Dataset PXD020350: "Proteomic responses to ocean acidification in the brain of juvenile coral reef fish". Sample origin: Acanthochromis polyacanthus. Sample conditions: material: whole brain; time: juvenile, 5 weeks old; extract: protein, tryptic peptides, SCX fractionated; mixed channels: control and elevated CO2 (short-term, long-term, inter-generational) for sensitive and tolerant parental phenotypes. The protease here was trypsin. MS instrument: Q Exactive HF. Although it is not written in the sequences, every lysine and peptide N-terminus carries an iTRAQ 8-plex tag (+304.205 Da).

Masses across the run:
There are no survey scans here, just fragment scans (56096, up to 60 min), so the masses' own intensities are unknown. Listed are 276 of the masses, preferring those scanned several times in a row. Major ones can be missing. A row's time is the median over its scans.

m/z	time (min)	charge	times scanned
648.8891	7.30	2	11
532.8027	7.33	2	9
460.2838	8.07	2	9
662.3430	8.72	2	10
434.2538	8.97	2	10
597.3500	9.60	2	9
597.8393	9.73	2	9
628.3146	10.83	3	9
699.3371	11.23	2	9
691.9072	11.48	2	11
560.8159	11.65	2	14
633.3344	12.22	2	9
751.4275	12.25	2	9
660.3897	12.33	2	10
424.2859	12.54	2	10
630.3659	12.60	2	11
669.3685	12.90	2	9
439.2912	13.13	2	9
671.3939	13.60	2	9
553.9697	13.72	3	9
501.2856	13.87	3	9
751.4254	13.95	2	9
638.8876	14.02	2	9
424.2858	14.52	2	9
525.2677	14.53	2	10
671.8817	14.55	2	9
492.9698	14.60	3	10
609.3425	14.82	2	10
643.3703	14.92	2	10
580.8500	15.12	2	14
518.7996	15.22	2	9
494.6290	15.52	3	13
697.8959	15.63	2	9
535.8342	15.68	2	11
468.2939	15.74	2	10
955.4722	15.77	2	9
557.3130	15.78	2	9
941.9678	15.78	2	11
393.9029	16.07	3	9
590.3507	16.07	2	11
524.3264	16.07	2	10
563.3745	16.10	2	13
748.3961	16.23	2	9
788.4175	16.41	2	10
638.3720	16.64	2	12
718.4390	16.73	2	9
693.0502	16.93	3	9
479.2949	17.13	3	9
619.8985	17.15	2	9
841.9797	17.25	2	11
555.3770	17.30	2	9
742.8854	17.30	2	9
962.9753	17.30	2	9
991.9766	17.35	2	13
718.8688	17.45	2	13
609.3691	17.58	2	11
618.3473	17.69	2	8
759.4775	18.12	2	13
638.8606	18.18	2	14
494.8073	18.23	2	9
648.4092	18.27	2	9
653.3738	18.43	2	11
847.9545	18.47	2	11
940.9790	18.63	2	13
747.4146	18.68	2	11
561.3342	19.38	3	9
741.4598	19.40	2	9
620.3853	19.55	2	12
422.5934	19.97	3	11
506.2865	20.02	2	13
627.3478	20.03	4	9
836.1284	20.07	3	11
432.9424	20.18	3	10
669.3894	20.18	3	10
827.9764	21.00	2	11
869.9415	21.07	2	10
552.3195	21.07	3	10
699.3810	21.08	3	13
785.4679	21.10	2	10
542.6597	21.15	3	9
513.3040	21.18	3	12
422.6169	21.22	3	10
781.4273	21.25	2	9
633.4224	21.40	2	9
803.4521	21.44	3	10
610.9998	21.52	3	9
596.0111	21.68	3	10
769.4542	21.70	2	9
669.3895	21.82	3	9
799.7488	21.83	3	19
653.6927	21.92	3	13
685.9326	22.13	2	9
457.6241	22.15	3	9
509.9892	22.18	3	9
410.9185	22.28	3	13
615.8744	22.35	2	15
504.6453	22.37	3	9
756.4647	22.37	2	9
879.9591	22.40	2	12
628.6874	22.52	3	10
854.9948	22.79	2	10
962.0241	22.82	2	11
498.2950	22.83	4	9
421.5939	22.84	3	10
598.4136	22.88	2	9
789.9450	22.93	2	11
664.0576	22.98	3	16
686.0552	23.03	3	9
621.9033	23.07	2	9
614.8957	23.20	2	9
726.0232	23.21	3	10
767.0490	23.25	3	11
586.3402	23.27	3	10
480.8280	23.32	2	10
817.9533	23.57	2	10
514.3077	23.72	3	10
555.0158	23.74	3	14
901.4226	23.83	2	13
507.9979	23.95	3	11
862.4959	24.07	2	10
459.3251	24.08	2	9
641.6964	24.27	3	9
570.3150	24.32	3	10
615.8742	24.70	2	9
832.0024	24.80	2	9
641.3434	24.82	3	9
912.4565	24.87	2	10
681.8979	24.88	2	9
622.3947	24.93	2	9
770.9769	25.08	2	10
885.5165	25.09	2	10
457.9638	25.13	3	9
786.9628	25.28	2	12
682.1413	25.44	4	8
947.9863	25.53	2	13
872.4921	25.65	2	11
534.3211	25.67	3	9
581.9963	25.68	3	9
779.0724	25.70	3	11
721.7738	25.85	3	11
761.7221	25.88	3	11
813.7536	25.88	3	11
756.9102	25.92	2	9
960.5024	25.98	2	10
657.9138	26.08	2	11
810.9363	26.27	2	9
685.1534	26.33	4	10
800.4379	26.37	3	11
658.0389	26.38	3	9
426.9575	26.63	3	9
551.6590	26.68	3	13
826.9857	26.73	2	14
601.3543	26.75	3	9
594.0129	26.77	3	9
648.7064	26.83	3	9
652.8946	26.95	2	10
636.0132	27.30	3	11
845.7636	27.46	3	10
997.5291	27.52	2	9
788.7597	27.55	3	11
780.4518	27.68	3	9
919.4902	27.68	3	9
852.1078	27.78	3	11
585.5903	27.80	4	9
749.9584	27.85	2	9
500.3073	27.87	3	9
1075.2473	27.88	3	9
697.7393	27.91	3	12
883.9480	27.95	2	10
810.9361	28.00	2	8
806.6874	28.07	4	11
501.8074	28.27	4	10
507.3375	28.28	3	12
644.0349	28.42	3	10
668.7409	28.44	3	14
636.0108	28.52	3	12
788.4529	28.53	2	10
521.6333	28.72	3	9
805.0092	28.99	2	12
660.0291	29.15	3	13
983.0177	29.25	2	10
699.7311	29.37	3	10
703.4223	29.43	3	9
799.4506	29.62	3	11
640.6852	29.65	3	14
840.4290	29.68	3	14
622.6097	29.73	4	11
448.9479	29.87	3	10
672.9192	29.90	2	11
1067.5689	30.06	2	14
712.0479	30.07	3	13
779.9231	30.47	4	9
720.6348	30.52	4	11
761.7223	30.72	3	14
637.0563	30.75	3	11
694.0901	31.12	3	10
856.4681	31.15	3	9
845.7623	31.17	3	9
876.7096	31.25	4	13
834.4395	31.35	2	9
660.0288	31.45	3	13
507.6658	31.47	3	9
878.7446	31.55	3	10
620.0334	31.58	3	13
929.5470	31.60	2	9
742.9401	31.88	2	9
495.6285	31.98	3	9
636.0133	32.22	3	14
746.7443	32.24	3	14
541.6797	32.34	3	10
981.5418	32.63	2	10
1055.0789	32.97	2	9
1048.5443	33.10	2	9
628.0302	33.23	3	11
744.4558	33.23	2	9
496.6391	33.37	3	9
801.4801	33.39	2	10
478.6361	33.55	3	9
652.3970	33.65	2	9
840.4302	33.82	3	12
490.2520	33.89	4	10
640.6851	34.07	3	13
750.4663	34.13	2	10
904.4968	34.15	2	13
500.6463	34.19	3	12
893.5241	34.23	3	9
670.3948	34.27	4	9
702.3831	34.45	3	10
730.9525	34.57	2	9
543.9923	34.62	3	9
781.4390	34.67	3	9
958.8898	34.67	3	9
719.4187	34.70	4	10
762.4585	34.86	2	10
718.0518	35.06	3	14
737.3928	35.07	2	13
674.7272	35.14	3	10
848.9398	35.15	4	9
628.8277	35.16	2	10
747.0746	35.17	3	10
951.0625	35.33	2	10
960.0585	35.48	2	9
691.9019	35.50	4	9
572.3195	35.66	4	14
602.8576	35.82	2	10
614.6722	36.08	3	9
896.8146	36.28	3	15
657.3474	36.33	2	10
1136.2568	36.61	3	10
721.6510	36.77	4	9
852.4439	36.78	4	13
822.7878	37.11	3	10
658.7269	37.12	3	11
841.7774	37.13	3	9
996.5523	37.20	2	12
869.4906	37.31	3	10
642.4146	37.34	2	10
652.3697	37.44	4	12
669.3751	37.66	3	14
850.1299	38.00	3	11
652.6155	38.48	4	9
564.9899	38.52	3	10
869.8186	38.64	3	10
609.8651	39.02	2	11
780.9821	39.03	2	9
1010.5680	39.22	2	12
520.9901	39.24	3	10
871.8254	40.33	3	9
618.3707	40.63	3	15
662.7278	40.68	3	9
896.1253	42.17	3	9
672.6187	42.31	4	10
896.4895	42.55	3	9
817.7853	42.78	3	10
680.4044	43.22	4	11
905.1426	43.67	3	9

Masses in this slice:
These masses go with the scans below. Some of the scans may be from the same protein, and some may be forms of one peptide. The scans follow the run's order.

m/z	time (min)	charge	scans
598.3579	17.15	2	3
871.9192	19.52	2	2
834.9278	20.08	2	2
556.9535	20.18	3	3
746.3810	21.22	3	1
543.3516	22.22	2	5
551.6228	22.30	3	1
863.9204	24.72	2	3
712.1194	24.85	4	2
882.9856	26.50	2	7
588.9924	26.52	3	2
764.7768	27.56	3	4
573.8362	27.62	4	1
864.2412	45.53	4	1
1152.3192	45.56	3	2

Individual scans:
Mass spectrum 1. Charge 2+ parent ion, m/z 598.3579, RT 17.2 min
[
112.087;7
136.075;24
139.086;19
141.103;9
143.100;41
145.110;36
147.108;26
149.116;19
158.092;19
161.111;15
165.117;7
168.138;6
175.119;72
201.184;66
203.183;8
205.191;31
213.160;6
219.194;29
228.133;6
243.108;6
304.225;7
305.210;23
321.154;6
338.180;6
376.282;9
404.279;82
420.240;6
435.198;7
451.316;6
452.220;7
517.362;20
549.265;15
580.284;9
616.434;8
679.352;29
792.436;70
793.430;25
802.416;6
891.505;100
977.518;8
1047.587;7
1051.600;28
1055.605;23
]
Assigned peaks:
y1 +R: 175.119
y2 +Y: 338.180
y3 +N: 452.220
y4 +Q: 580.284
y5 +V: 679.352
y6 +I: 792.436
b1 +V: 404.279
b2 +I: 517.362
b3 +V: 616.434
y1-17: 158.092
y2-17: 321.154
y3-17: 435.198
a1: 376.282
Imm-R-17: 112.087
Imm-Y: 136.075
whole tag: 305.210
Assignment: VIVQNYR [near certain]
From: Sidoreflexin (A0A3Q1GE95)

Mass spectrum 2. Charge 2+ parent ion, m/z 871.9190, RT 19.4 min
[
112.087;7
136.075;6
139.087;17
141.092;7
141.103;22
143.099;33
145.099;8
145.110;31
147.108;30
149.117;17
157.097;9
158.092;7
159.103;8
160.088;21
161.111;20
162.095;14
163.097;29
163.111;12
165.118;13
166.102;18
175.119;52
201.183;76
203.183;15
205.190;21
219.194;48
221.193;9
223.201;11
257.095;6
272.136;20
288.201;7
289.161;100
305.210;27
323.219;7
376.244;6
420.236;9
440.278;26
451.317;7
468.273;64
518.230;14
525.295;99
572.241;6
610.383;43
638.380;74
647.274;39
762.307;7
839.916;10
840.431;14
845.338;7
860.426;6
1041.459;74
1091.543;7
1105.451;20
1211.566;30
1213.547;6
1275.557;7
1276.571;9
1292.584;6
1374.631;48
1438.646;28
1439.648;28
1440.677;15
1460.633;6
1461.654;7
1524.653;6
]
Assigned peaks:
y1 +R: 175.119
y2 +N: 289.161
y4 +ND: 518.230
y5 +E: 647.274
y6 +D: 762.307
y9 +PVM[Oxidation]: 1105.451
y11 +GI: 1275.557
b1 +Y: 468.273
b2 +G: 525.295
b3 +I: 638.380
y1-17: 158.092
y2-17: 272.136
y7-64: 845.338
y9-64: 1041.459
y11-64: 1211.566
a1: 440.278
a3: 610.383
prec-64^2+: 839.916
Imm-R-17: 112.087
Imm-Y: 136.075
whole tag: 305.210
y11 isotope: 1276.571
Assignment: YGIPVM[Oxidation]DENDNR [near certain]
From: Sidoreflexin (A0A3Q1GE95)

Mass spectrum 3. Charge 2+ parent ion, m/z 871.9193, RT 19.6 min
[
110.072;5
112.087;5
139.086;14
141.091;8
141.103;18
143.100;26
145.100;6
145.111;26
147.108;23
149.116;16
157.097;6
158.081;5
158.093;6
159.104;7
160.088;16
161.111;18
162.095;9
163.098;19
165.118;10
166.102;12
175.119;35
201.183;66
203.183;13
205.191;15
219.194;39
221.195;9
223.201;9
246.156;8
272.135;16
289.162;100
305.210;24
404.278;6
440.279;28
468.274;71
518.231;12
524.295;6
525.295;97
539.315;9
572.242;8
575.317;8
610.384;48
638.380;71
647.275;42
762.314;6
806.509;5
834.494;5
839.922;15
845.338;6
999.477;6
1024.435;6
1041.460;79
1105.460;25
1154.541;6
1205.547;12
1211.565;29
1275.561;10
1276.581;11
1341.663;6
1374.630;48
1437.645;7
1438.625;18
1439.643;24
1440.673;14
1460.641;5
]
Same precursor as scan 2 and at about the same time. Shared peaks include scan 2's b2, b3, y1, y2, y4, y5, y9 and y11.
Assigned peaks:
y1 +R: 175.119
y2 +N: 289.162
y4 +ND: 518.231
y5 +E: 647.275
y9: 1105.460
y11 +GI: 1275.561
b1 +Y: 468.274
b2 +G: 525.295
b3 +I: 638.380
b5 +PV: 834.494
y1-17: 158.093
y2-17: 272.135
y7-64: 845.338
y9-64: 1041.460
y10-64: 1154.541
y11-64: 1211.565
b10-17: 1437.645
a1: 440.279
a3: 610.384
a5: 806.509
prec-64^2+: 839.922
Imm-R-17: 112.087
whole tag: 305.210
Assignment: YGIPVM[Oxidation]DENDNR [near certain]
From: Sidoreflexin (A0A3Q1GE95)

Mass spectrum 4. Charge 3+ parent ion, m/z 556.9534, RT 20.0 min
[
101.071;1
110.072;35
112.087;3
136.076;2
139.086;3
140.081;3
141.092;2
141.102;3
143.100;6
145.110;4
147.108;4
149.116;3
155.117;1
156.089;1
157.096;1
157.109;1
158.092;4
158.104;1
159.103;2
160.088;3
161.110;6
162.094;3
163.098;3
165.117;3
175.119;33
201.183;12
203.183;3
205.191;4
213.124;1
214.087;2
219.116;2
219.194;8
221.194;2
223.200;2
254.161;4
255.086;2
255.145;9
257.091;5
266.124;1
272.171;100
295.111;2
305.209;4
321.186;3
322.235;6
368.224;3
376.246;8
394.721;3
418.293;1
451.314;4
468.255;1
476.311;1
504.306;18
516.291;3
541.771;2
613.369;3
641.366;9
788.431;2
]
Assigned peaks:
y1 +R: 175.119
y2 +P: 272.171
b1 +A: 376.246
b2 +Q: 504.306
b3 +H: 641.366
b3^2+: 321.186
b4 +F: 788.431
b4^2+: 394.721
b5^2+ +F: 468.255
b6^2+ +M[Oxidation]: 541.771
y1-18: 157.109
y1-17: 158.092
y2-18: 254.161
y2-17: 255.145
a2: 476.311
a3: 613.369
internal-QH: 266.124
internal-FM[Oxidation]: 295.111
Imm-Q: 101.071
Imm-H: 110.072
Imm-R-17: 112.087
Assignment: AQHFFM[Oxidation]VTDPR [near certain]
From: Sidoreflexin (A0A3Q1GE95)

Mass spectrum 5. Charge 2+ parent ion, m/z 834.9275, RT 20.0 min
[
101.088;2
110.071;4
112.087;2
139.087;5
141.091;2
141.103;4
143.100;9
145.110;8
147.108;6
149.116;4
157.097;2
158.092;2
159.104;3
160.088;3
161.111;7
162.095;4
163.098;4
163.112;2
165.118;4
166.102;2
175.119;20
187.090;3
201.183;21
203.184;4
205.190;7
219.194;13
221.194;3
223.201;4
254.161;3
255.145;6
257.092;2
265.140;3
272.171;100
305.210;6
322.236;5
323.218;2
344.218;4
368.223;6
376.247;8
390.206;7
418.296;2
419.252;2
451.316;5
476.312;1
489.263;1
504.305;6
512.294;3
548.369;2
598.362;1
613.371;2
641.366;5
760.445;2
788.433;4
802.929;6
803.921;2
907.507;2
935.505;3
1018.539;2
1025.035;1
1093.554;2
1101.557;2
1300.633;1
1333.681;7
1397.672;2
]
Same neutral mass as scan 4, in a different charge state and at about the same time. Shared peaks include that scan's b1, b2, b3, b4, y1 and y2.
Assigned peaks:
y1 +R: 175.119
y2 +P: 272.171
b1 +A: 376.247
b2 +Q: 504.305
b3 +H: 641.366
b4 +F: 788.433
b5 +F: 935.505
b9: 1397.672
y1-17: 158.092
y2-18: 254.161
y2-17: 255.145
b6-64: 1018.539
b9-64: 1333.681
a2: 476.312
a3: 613.371
a5: 907.507
prec-64^2+: 802.929
Imm-H: 110.071
Imm-R-17: 112.087
whole tag: 305.210
Assignment: AQHFFM[Oxidation]VTDPR [near certain]
From: Sidoreflexin (A0A3Q1GE95)

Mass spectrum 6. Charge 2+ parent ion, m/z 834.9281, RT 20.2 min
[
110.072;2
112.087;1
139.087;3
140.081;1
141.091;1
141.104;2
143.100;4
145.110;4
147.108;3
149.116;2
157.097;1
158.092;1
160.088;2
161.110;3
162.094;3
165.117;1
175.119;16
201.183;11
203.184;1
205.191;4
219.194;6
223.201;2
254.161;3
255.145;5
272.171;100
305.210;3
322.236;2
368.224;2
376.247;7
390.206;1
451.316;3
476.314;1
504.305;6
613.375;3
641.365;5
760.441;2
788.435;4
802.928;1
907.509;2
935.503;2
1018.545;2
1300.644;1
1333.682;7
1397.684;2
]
Same precursor as scan 5 and at about the same time. Recurring here: scan 5's b1, b2, b3, b4, b5, b9, y1 and y2.
Assigned peaks:
y1 +R: 175.119
y2 +P: 272.171
b1 +A: 376.247
b2 +Q: 504.305
b3 +H: 641.365
b4 +F: 788.435
b5 +F: 935.503
b9: 1397.684
y1-17: 158.092
y2-18: 254.161
y2-17: 255.145
b6-64: 1018.545
b9-64: 1333.682
a2: 476.314
a3: 613.375
a4: 760.441
a5: 907.509
prec-64^2+: 802.928
Imm-H: 110.072
Imm-R-17: 112.087
whole tag: 305.210
Assignment: AQHFFM[Oxidation]VTDPR [near certain]
From: Sidoreflexin (A0A3Q1GE95)

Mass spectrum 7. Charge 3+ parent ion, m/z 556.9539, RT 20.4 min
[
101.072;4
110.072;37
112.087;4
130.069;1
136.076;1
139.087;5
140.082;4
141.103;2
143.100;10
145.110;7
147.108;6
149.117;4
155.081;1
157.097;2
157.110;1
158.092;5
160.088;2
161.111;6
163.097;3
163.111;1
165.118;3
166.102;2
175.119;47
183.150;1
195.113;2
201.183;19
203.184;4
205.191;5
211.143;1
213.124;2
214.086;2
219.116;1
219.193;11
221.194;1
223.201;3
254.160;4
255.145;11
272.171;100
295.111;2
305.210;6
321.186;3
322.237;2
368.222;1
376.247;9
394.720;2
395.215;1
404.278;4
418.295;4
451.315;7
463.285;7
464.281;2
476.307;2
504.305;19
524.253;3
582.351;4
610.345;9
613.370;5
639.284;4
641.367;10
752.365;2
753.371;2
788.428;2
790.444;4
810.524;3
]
Same neutral mass as scan 5, at another charge and at about the same time. The peaks in common include that scan's b1, b2, b3, b4, y1 and y2.
Assigned peaks:
y1 +R: 175.119
y2 +P: 272.171
b1 +A: 376.247
b2 +Q: 504.305
b3 +H: 641.367
b3^2+: 321.186
b4 +F: 788.428
b4^2+: 394.720
y1-17: 158.092
y2-18: 254.160
y2-17: 255.145
a2: 476.307
a3: 613.370
internal-FM[Oxidation]: 295.111
Imm-Q: 101.072
Imm-H: 110.072
Imm-R-17: 112.087
whole tag: 305.210
Assignment: AQHFFM[Oxidation]VTDPR [near certain]
From: Sidoreflexin (A0A3Q1GE95)

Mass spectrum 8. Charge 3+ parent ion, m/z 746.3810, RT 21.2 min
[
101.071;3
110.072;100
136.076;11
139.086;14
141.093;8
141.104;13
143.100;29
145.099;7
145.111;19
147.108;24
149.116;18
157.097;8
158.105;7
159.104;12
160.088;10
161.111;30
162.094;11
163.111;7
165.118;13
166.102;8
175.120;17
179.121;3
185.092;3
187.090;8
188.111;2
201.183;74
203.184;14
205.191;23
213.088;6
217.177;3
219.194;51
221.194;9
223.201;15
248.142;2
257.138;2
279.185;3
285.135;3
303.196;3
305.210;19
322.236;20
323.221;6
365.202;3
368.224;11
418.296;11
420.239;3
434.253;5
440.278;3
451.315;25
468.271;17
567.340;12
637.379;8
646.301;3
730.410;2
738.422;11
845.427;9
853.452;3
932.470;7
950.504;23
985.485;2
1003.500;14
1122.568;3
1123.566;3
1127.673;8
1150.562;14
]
Assigned peaks:
y1 +K: 451.315
y3 +GE: 637.379
y4 +T: 738.422
y5 +D: 853.452
y6 +P: 950.504
b1 +Y: 468.271
b2 +V: 567.340
b3 +Y: 730.410
b4 +D: 845.427
b5 +S: 932.470
b6 +A: 1003.500
b7 +F: 1150.562
b6-18: 985.485
a1: 440.278
a7: 1122.568
Imm-H: 110.072
Imm-Y: 136.076
whole tag: 305.210
a7 isotope: 1123.566
Assignment: YVYDSAFHPDTGEK [near certain]
From: Sidoreflexin (A0A3Q1GE95)

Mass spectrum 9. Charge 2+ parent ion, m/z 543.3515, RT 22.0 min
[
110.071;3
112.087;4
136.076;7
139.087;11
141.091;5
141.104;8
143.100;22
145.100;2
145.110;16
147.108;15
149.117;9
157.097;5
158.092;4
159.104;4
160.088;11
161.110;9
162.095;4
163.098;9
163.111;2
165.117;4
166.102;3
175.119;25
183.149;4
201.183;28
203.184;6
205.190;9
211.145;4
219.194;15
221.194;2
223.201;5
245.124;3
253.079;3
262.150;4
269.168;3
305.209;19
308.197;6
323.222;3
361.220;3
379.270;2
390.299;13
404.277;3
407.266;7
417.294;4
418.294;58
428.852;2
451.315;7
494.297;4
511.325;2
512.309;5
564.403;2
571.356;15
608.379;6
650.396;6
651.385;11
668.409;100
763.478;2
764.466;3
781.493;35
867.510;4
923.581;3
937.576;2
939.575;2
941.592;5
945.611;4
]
Assigned peaks:
y1 +R: 175.119
y2 +S: 262.150
y3 +V: 361.220
y5 +PI: 571.356
y6 +P: 668.409
b1 +L: 418.294
y1-17: 158.092
y2-17: 245.124
y6-18: 650.396
y6-17: 651.385
a1: 390.299
internal-PPI: 308.197
internal-PPIV: 407.266
internal-PPIVS: 494.297
Imm-R-17: 112.087
Assignment: LPPIVSR [very likely]
From: Sidoreflexin (A0A3Q1GE95)

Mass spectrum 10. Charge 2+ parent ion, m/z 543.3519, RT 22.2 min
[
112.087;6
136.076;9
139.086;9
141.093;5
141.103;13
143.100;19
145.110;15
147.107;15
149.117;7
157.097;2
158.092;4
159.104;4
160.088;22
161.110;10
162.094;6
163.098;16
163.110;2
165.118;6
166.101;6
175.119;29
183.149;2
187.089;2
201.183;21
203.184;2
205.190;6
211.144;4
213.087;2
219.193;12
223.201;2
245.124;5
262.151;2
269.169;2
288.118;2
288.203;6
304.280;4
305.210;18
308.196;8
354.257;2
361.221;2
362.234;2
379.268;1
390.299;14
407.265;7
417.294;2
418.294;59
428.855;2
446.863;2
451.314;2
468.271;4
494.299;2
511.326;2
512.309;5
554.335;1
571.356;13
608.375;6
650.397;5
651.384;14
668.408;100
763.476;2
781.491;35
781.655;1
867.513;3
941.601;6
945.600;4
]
The same precursor as scan 9 and at about the same time. Recurring here: scan 9's b1, y1, y2, y3, y5 and y6.
Assigned peaks:
y1 +R: 175.119
y2 +S: 262.151
y3 +V: 361.221
y5 +PI: 571.356
y6 +P: 668.408
b1 +L: 418.294
y1-17: 158.092
y2-17: 245.124
y6-18: 650.397
y6-17: 651.384
a1: 390.299
internal-PI-28: 183.149
internal-PI: 211.144
internal-PPI: 308.196
internal-PPIV: 407.265
internal-PPIVS: 494.299
Imm-R-17: 112.087
Assignment: LPPIVSR [very likely]
From: Sidoreflexin (A0A3Q1GE95)

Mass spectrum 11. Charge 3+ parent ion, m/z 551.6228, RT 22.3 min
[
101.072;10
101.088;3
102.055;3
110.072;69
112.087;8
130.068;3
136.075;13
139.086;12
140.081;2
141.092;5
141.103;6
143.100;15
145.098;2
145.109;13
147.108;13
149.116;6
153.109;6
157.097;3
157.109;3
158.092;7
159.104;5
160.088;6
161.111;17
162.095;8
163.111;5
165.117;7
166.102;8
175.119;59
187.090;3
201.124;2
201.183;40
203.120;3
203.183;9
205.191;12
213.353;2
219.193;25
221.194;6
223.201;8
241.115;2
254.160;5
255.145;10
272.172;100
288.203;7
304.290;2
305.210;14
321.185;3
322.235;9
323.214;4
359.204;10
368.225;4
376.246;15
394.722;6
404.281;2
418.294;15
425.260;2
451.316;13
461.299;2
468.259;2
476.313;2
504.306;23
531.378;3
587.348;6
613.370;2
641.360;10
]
Relative to scan 4, the neutral mass is about 15.99 Da lighter. Recurring here: that scan's b1, b2, b3, b3^2+, b4^2+, b5^2+, y1 and y2.
Assigned peaks:
y1 +R: 175.119
y2 +P: 272.172
b1 +A: 376.246
b2 +Q: 504.306
b3 +H: 641.360
b3^2+: 321.185
b4^2+ +F: 394.722
b5^2+ +F: 468.259
y1-18: 157.109
y1-17: 158.092
y2-18: 254.160
y2-17: 255.145
a2: 476.313
a3: 613.370
internal-VT: 201.124
Imm-Q: 101.072
Imm-H: 110.072
Imm-R-17: 112.087
whole tag: 305.210
Assignment: AQHFFMVTDPR [near certain]
From: Sidoreflexin (A0A3Q1GE95)

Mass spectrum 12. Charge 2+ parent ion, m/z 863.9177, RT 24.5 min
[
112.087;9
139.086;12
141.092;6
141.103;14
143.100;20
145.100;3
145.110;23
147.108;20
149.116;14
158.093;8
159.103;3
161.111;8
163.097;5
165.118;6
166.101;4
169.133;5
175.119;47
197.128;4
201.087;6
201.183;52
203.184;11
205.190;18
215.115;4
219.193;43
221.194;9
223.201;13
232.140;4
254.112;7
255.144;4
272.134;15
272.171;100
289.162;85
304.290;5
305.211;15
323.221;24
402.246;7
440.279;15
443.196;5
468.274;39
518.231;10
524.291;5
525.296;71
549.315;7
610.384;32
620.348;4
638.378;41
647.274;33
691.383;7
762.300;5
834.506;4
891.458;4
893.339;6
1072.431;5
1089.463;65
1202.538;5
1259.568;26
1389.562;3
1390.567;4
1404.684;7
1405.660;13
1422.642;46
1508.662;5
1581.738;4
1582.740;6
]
Relative to scan 2, this peptide measures about 16.00 Da lighter. Shared peaks include scan 2's b1, b2, b3, y1, y2, y4, y5 and y6. Shifted by that mass: that scan's y9 to 1089.463, y11 to 1259.568.
Assigned peaks:
y1 +R: 175.119
y2 +N: 289.162
y4 +ND: 518.231
y5 +E: 647.274
y6 +D: 762.300
y7 +M: 893.339
y9 +PV: 1089.463
y10 +I: 1202.538
y11 +G: 1259.568
b1 +Y: 468.274
b2 +G: 525.296
b3 +I: 638.378
b5 +PV: 834.506
y1-17: 158.093
y2-17: 272.134
y9-17: 1072.431
a1: 440.279
a3: 610.384
internal-PV-28: 169.133
internal-PV: 197.128
internal-PVMD: 443.196
Imm-R-17: 112.087
whole tag: 305.211
Assignment: YGIPVMDENDNR [near certain]
From: Sidoreflexin (A0A3Q1GE95)

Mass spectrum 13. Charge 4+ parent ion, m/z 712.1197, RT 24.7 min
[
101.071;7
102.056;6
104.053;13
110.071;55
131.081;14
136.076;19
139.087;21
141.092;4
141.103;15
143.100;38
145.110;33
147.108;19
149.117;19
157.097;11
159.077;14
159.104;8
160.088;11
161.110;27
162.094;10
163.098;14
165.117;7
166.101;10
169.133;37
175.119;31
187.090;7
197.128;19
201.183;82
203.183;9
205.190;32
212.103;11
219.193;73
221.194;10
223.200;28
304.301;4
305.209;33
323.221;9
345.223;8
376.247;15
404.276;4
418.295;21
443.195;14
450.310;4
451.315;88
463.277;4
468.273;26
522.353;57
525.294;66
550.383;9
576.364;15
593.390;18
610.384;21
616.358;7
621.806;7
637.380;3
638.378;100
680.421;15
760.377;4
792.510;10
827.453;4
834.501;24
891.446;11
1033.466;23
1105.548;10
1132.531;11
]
Relative to scan 12, the neutral mass is about 1118.63 Da heavier. The peaks in common include that scan's b1, b2, b3 and b5.
Assigned peaks:
y1 +K: 451.315
y2 +A: 522.353
y3 +A: 593.390
y4 +S: 680.421
b1 +Y: 468.273
b2 +G: 525.294
b3 +I: 638.378
b5 +PV: 834.501
y3-17: 576.364
a3: 610.384
internal-PVMD: 443.195
Imm-E: 102.056
Imm-M: 104.053
Imm-Y: 136.076
whole tag: 305.209
Assignment: YGIPVMDENDNRLGESASAAK [very likely]
From: Sidoreflexin (A0A3Q1GE95)

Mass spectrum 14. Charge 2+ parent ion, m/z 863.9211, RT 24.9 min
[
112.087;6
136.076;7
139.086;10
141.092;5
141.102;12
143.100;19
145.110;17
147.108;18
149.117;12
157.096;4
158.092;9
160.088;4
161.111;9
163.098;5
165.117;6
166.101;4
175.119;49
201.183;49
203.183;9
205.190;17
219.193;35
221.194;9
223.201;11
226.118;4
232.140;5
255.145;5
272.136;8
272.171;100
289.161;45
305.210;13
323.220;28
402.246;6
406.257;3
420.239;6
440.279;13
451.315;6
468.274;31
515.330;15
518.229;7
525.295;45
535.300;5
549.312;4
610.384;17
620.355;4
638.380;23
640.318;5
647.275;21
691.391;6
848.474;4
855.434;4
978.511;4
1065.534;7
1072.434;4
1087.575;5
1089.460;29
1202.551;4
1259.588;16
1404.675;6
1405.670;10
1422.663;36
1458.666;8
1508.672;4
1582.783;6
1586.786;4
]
Same precursor as scan 12 and at about the same time. The peaks in common include scan 12's b2, b3, y1, y2, y4, y5, y9 and y10.
Assigned peaks:
y1 +R: 175.119
y2 +N: 289.161
y4 +ND: 518.229
y5 +E: 647.275
y9: 1089.460
y10 +I: 1202.551
b1 +Y: 468.274
b2 +G: 525.295
b3 +I: 638.380
y1-17: 158.092
y2-17: 272.136
y9-17: 1072.434
a1: 440.279
a3: 610.384
Imm-R-17: 112.087
Imm-Y: 136.076
whole tag: 305.210
Assignment: YGIPVMDENDNR [near certain]
From: Sidoreflexin (A0A3Q1GE95)

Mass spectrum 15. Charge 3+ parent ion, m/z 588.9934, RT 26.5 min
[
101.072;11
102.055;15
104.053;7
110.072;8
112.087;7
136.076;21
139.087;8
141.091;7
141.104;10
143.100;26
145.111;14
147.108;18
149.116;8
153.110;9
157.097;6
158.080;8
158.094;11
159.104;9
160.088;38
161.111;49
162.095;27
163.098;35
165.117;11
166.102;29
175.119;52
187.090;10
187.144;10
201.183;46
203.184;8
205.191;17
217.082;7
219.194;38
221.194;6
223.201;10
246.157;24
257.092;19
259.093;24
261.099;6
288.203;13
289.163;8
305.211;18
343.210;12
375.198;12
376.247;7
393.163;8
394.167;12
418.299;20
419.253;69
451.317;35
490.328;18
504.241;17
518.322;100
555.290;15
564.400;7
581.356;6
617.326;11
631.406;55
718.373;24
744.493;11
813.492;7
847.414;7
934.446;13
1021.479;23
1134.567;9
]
Assigned peaks:
y1 +R: 175.119
y2 +A: 246.157
y3 +E: 375.198
y4 +E: 504.241
y5 +L: 617.326
y6 +T: 718.373
y7 +E: 847.414
y8 +S: 934.446
y9 +S: 1021.479
y10 +L: 1134.567
b1 +N: 419.253
b2 +V: 518.322
b3 +L: 631.406
b4 +L: 744.493
y1-17: 158.094
a2: 490.328
Imm-E: 102.055
Imm-R-17: 112.087
whole tag: 305.211
Assignment: NVLLSSETLEEAR [near certain]
From: Sidoreflexin (A0A3Q1GE95)

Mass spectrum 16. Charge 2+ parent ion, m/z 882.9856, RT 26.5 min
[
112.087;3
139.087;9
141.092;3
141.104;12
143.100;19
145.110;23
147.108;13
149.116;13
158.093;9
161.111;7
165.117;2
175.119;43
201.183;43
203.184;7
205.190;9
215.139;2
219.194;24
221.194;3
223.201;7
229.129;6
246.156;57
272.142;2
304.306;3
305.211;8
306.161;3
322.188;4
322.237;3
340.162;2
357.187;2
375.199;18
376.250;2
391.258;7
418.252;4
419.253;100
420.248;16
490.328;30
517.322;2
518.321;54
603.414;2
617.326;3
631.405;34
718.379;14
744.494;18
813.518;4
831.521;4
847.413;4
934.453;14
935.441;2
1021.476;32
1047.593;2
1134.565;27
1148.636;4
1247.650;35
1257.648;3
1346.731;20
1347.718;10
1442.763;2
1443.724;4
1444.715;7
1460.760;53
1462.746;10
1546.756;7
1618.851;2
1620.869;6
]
Same neutral mass as scan 15, at another charge and at about the same time. Shared peaks include scan 15's y2, y3, y5, y6, y7, y8, y9 and y10.
Assigned peaks:
y1 +R: 175.119
y2 +A: 246.156
y3 +E: 375.199
y5 +LE: 617.326
y6 +T: 718.379
y7 +E: 847.413
y8 +S: 934.453
y9 +S: 1021.476
y10 +L: 1134.565
y11 +L: 1247.650
y12 +V: 1346.731
b1 +N: 419.253
b2 +V: 518.321
b3 +L: 631.405
b4 +L: 744.494
b5 +S: 831.521
b7 +SE: 1047.593
b8 +T: 1148.636
y1-17: 158.093
y2-17: 229.129
y3-18: 357.187
b5-18: 813.518
a1: 391.258
a2: 490.328
a3: 603.414
internal-TL: 215.139
Imm-R-17: 112.087
whole tag: 305.211
Assignment: NVLLSSETLEEAR [near certain]
From: Sidoreflexin (A0A3Q1GE95)

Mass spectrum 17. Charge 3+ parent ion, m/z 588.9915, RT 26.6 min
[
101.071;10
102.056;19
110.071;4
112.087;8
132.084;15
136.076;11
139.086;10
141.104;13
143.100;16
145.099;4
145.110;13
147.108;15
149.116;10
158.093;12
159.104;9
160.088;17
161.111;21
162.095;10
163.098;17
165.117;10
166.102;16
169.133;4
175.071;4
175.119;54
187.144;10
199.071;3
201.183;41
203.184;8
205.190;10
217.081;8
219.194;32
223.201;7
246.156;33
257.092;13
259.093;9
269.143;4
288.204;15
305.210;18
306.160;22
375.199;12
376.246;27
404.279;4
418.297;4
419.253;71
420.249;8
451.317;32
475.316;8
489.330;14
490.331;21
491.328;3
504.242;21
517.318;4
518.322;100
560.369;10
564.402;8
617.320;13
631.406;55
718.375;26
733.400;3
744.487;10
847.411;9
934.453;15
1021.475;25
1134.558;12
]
The same neutral mass as scan 16, in a different charge state and at about the same time. Recurring here: that scan's y2, y3, y5, y6, y7, y8, y9 and y10.
Assigned peaks:
y1 +R: 175.119
y2 +A: 246.156
y3 +E: 375.199
y4 +E: 504.242
y5 +L: 617.320
y6 +T: 718.375
y7 +E: 847.411
y8 +S: 934.453
y9 +S: 1021.475
y10 +L: 1134.558
b1 +N: 419.253
b2 +V: 518.322
b3 +L: 631.406
b4 +L: 744.487
y1-17: 158.093
a2: 490.331
internal-SS: 175.071
internal-SE-18: 199.071
internal-SE: 217.081
internal-EE: 259.093
Imm-E: 102.056
Imm-R-17: 112.087
whole tag: 305.210
Assignment: NVLLSSETLEEAR [near certain]
From: Sidoreflexin (A0A3Q1GE95)

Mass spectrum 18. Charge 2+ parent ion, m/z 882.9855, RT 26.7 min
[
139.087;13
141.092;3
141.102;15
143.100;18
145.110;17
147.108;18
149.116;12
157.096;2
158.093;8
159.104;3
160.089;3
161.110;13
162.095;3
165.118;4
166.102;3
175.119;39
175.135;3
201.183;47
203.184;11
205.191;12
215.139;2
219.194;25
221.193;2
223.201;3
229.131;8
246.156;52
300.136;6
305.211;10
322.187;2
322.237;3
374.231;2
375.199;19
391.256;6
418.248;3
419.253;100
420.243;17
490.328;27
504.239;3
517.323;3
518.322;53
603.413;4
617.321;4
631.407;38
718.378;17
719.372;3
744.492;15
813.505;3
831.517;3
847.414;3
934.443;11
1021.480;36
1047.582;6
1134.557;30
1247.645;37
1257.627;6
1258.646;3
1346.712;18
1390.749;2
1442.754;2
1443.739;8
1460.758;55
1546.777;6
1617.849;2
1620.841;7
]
Same precursor as scan 16 and at about the same time. The peaks in common include scan 16's y5, y6, y7, y8, y9, y10, y11 and y12.
Assigned peaks:
y1 +R: 175.119
y2 +A: 246.156
y3 +E: 375.199
y4 +E: 504.239
y5 +L: 617.321
y6 +T: 718.378
y7 +E: 847.414
y8 +S: 934.443
y9 +S: 1021.480
y10 +L: 1134.557
y11 +L: 1247.645
y12 +V: 1346.712
b1 +N: 419.253
b2 +V: 518.322
b3 +L: 631.407
b4 +L: 744.492
b5 +S: 831.517
b7 +SE: 1047.582
b10 +TLE: 1390.749
y1-17: 158.093
y2-17: 229.131
b5-18: 813.505
a1: 391.256
a2: 490.328
a3: 603.413
internal-TL: 215.139
whole tag: 305.211
Assignment: NVLLSSETLEEAR [near certain]
From: Sidoreflexin (A0A3Q1GE95)

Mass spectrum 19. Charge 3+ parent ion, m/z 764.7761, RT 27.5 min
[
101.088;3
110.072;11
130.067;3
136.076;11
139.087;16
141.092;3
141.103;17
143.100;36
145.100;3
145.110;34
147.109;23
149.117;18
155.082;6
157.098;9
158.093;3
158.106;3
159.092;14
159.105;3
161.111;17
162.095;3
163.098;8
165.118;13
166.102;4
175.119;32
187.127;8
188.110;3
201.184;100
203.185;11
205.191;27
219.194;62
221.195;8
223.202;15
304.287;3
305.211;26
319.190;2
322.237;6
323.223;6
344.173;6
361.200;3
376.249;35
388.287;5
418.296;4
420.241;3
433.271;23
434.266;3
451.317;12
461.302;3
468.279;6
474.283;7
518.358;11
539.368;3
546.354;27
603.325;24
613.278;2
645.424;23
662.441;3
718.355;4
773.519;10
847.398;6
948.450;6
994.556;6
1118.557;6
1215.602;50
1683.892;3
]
Assigned peaks:
y1 +R: 175.119
y2 +W: 361.200
y3 +L: 474.283
y4 +E: 603.325
y5 +D: 718.355
y6 +E: 847.398
y7 +T: 948.450
y9 +GL: 1118.557
y10 +P: 1215.602
b1 +A: 376.249
b2 +G: 433.271
b3 +I: 546.354
b4 +V: 645.424
b5^2+ +K: 539.368
y1-17: 158.093
y2-17: 344.173
a3: 518.358
Imm-W: 159.092
whole tag: 305.211
Assignment: AGIVKPGLTEDELWR [near certain]
From: Sidoreflexin (A0A3Q1GE95)

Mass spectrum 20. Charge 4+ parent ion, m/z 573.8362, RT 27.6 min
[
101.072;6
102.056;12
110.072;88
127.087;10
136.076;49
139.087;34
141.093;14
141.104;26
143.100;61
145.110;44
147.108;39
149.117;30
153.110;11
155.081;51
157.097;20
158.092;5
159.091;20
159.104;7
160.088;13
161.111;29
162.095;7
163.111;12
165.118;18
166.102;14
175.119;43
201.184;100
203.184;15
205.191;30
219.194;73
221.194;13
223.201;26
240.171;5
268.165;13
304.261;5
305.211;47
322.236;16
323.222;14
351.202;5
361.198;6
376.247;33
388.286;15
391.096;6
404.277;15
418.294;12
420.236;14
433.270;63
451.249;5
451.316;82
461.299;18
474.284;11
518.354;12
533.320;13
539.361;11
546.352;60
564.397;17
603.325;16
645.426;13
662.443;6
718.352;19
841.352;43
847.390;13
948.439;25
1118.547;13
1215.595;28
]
The same neutral mass as scan 19, at another charge and at about the same time. The peaks in common include that scan's y2, y3, y4, y5, y6, y7, y9 and y10.
Assigned peaks:
y1 +R: 175.119
y2 +W: 361.198
y3 +L: 474.284
y4 +E: 603.325
y5 +D: 718.352
y6 +E: 847.390
y7 +T: 948.439
y9 +GL: 1118.547
y10 +P: 1215.595
b1 +A: 376.247
b2 +G: 433.270
b3 +I: 546.352
b4 +V: 645.426
b5^2+ +K: 539.361
y1-17: 158.092
a3: 518.354
internal-PGL: 268.165
Imm-E: 102.056
Imm-W: 159.091
whole tag: 305.211
Assignment: AGIVKPGLTEDELWR [near certain]
From: Sidoreflexin (A0A3Q1GE95)

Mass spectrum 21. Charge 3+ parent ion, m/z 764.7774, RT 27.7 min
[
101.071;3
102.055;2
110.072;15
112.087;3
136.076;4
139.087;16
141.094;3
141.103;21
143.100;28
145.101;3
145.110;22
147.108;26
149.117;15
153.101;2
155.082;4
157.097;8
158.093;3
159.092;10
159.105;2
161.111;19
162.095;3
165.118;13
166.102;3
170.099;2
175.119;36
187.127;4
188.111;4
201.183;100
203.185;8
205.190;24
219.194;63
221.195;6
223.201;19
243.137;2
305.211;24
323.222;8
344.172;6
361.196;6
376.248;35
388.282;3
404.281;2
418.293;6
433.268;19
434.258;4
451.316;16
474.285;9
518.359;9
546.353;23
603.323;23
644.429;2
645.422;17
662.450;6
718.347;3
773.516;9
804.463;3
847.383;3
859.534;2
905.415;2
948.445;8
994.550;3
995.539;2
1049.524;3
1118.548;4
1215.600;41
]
Same precursor as scan 19 and at about the same time. Recurring here: that scan's y2, y3, y4, y5, y6, y7, y9 and y10.
Assigned peaks:
y1 +R: 175.119
y2 +W: 361.196
y3 +L: 474.285
y4 +E: 603.323
y5 +D: 718.347
y6 +E: 847.383
y7 +T: 948.445
y9 +GL: 1118.548
y10 +P: 1215.600
b1 +A: 376.248
b2 +G: 433.268
b3 +I: 546.353
b4 +V: 645.422
y1-17: 158.093
y2-17: 344.172
a3: 518.359
Imm-E: 102.055
Imm-R-17: 112.087
Imm-W: 159.092
whole tag: 305.211
Assignment: AGIVKPGLTEDELWR [near certain]
From: Sidoreflexin (A0A3Q1GE95)

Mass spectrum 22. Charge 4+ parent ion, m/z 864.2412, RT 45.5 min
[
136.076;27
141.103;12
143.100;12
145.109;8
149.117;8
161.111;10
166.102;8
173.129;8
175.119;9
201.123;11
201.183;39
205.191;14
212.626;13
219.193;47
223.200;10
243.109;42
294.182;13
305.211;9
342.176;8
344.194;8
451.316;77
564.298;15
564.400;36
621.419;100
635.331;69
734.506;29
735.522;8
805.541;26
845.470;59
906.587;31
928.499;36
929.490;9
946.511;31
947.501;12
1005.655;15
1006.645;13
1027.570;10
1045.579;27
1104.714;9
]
Assigned peaks:
y1 +K: 451.316
y2 +L: 564.400
y3 +G: 621.419
y4 +L: 734.506
y5 +A: 805.541
y6 +T: 906.587
y7 +V: 1005.655
y8 +V: 1104.714
b3 +SGD: 564.298
b4 +A: 635.331
b6 +PI: 845.470
b7 +T: 946.511
b8 +V: 1045.579
b7-18: 928.499
b8-18: 1027.570
internal-TV-28: 173.129
internal-TV: 201.123
internal-NQ: 243.109
internal-VNQ: 342.176
Imm-Y: 136.076
whole tag: 305.211
Assignment: SGDAPITVNQLGAAYVSATTGAVVTALGLK [very likely]
From: Sidoreflexin (A0A3Q1GE95)

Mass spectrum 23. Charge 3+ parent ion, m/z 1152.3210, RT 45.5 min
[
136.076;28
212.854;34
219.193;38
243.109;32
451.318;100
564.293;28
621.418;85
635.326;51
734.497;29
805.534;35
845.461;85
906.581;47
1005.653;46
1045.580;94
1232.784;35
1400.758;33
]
Assigned peaks:
y1 +K: 451.318
y3 +GL: 621.418
y4 +L: 734.497
y5 +A: 805.534
y6 +T: 906.581
y7 +V: 1005.653
y10 +GAV: 1232.784
b3 +SGD: 564.293
b4 +A: 635.326
b6 +PI: 845.461
b8 +TV: 1045.580
b11 +NQL: 1400.758
Imm-Y: 136.076
Assignment: SGDAPITVNQLGAAYVSATTGAVVTALGLK as its M+1 isotope [very likely]
From: Sidoreflexin (A0A3Q1GE95)

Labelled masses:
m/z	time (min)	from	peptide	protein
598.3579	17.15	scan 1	VIVQNYR	Sidoreflexin (A0A3Q1GE95)
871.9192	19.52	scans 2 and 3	YGIPVM[Oxidation]DENDNR	Sidoreflexin (A0A3Q1GE95)
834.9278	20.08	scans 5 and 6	AQHFFM[Oxidation]VTDPR	Sidoreflexin (A0A3Q1GE95)
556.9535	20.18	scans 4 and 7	AQHFFM[Oxidation]VTDPR	Sidoreflexin (A0A3Q1GE95)
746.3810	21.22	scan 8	YVYDSAFHPDTGEK	Sidoreflexin (A0A3Q1GE95)
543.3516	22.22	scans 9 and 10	LPPIVSR	Sidoreflexin (A0A3Q1GE95)
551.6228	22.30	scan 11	AQHFFMVTDPR	Sidoreflexin (A0A3Q1GE95)
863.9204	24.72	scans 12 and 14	YGIPVMDENDNR	Sidoreflexin (A0A3Q1GE95)
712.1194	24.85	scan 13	YGIPVMDENDNRLGESASAAK	Sidoreflexin (A0A3Q1GE95)
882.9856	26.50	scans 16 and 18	NVLLSSETLEEAR	Sidoreflexin (A0A3Q1GE95)
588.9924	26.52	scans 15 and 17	NVLLSSETLEEAR	Sidoreflexin (A0A3Q1GE95)
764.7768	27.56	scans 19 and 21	AGIVKPGLTEDELWR	Sidoreflexin (A0A3Q1GE95)
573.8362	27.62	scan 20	AGIVKPGLTEDELWR	Sidoreflexin (A0A3Q1GE95)
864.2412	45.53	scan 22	SGDAPITVNQLGAAYVSATTGAVVTALGLK	Sidoreflexin (A0A3Q1GE95)
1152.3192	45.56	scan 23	SGDAPITVNQLGAAYVSATTGAVVTALGLK as its M+1 isotope	Sidoreflexin (A0A3Q1GE95)

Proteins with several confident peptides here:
- Scans 1, 2, 3, 4, 5, 6, 7, 8, 9, 10, 11, 12, 13, 14, 15, 16, 17, 18, 19, 20, 21, 22 and 23: 9 peptides of Sidoreflexin (A0A3Q1GE95). These scans cover residues 61-106, 109-122, 173-202, 208-214 and 239-259 of its 358 residues.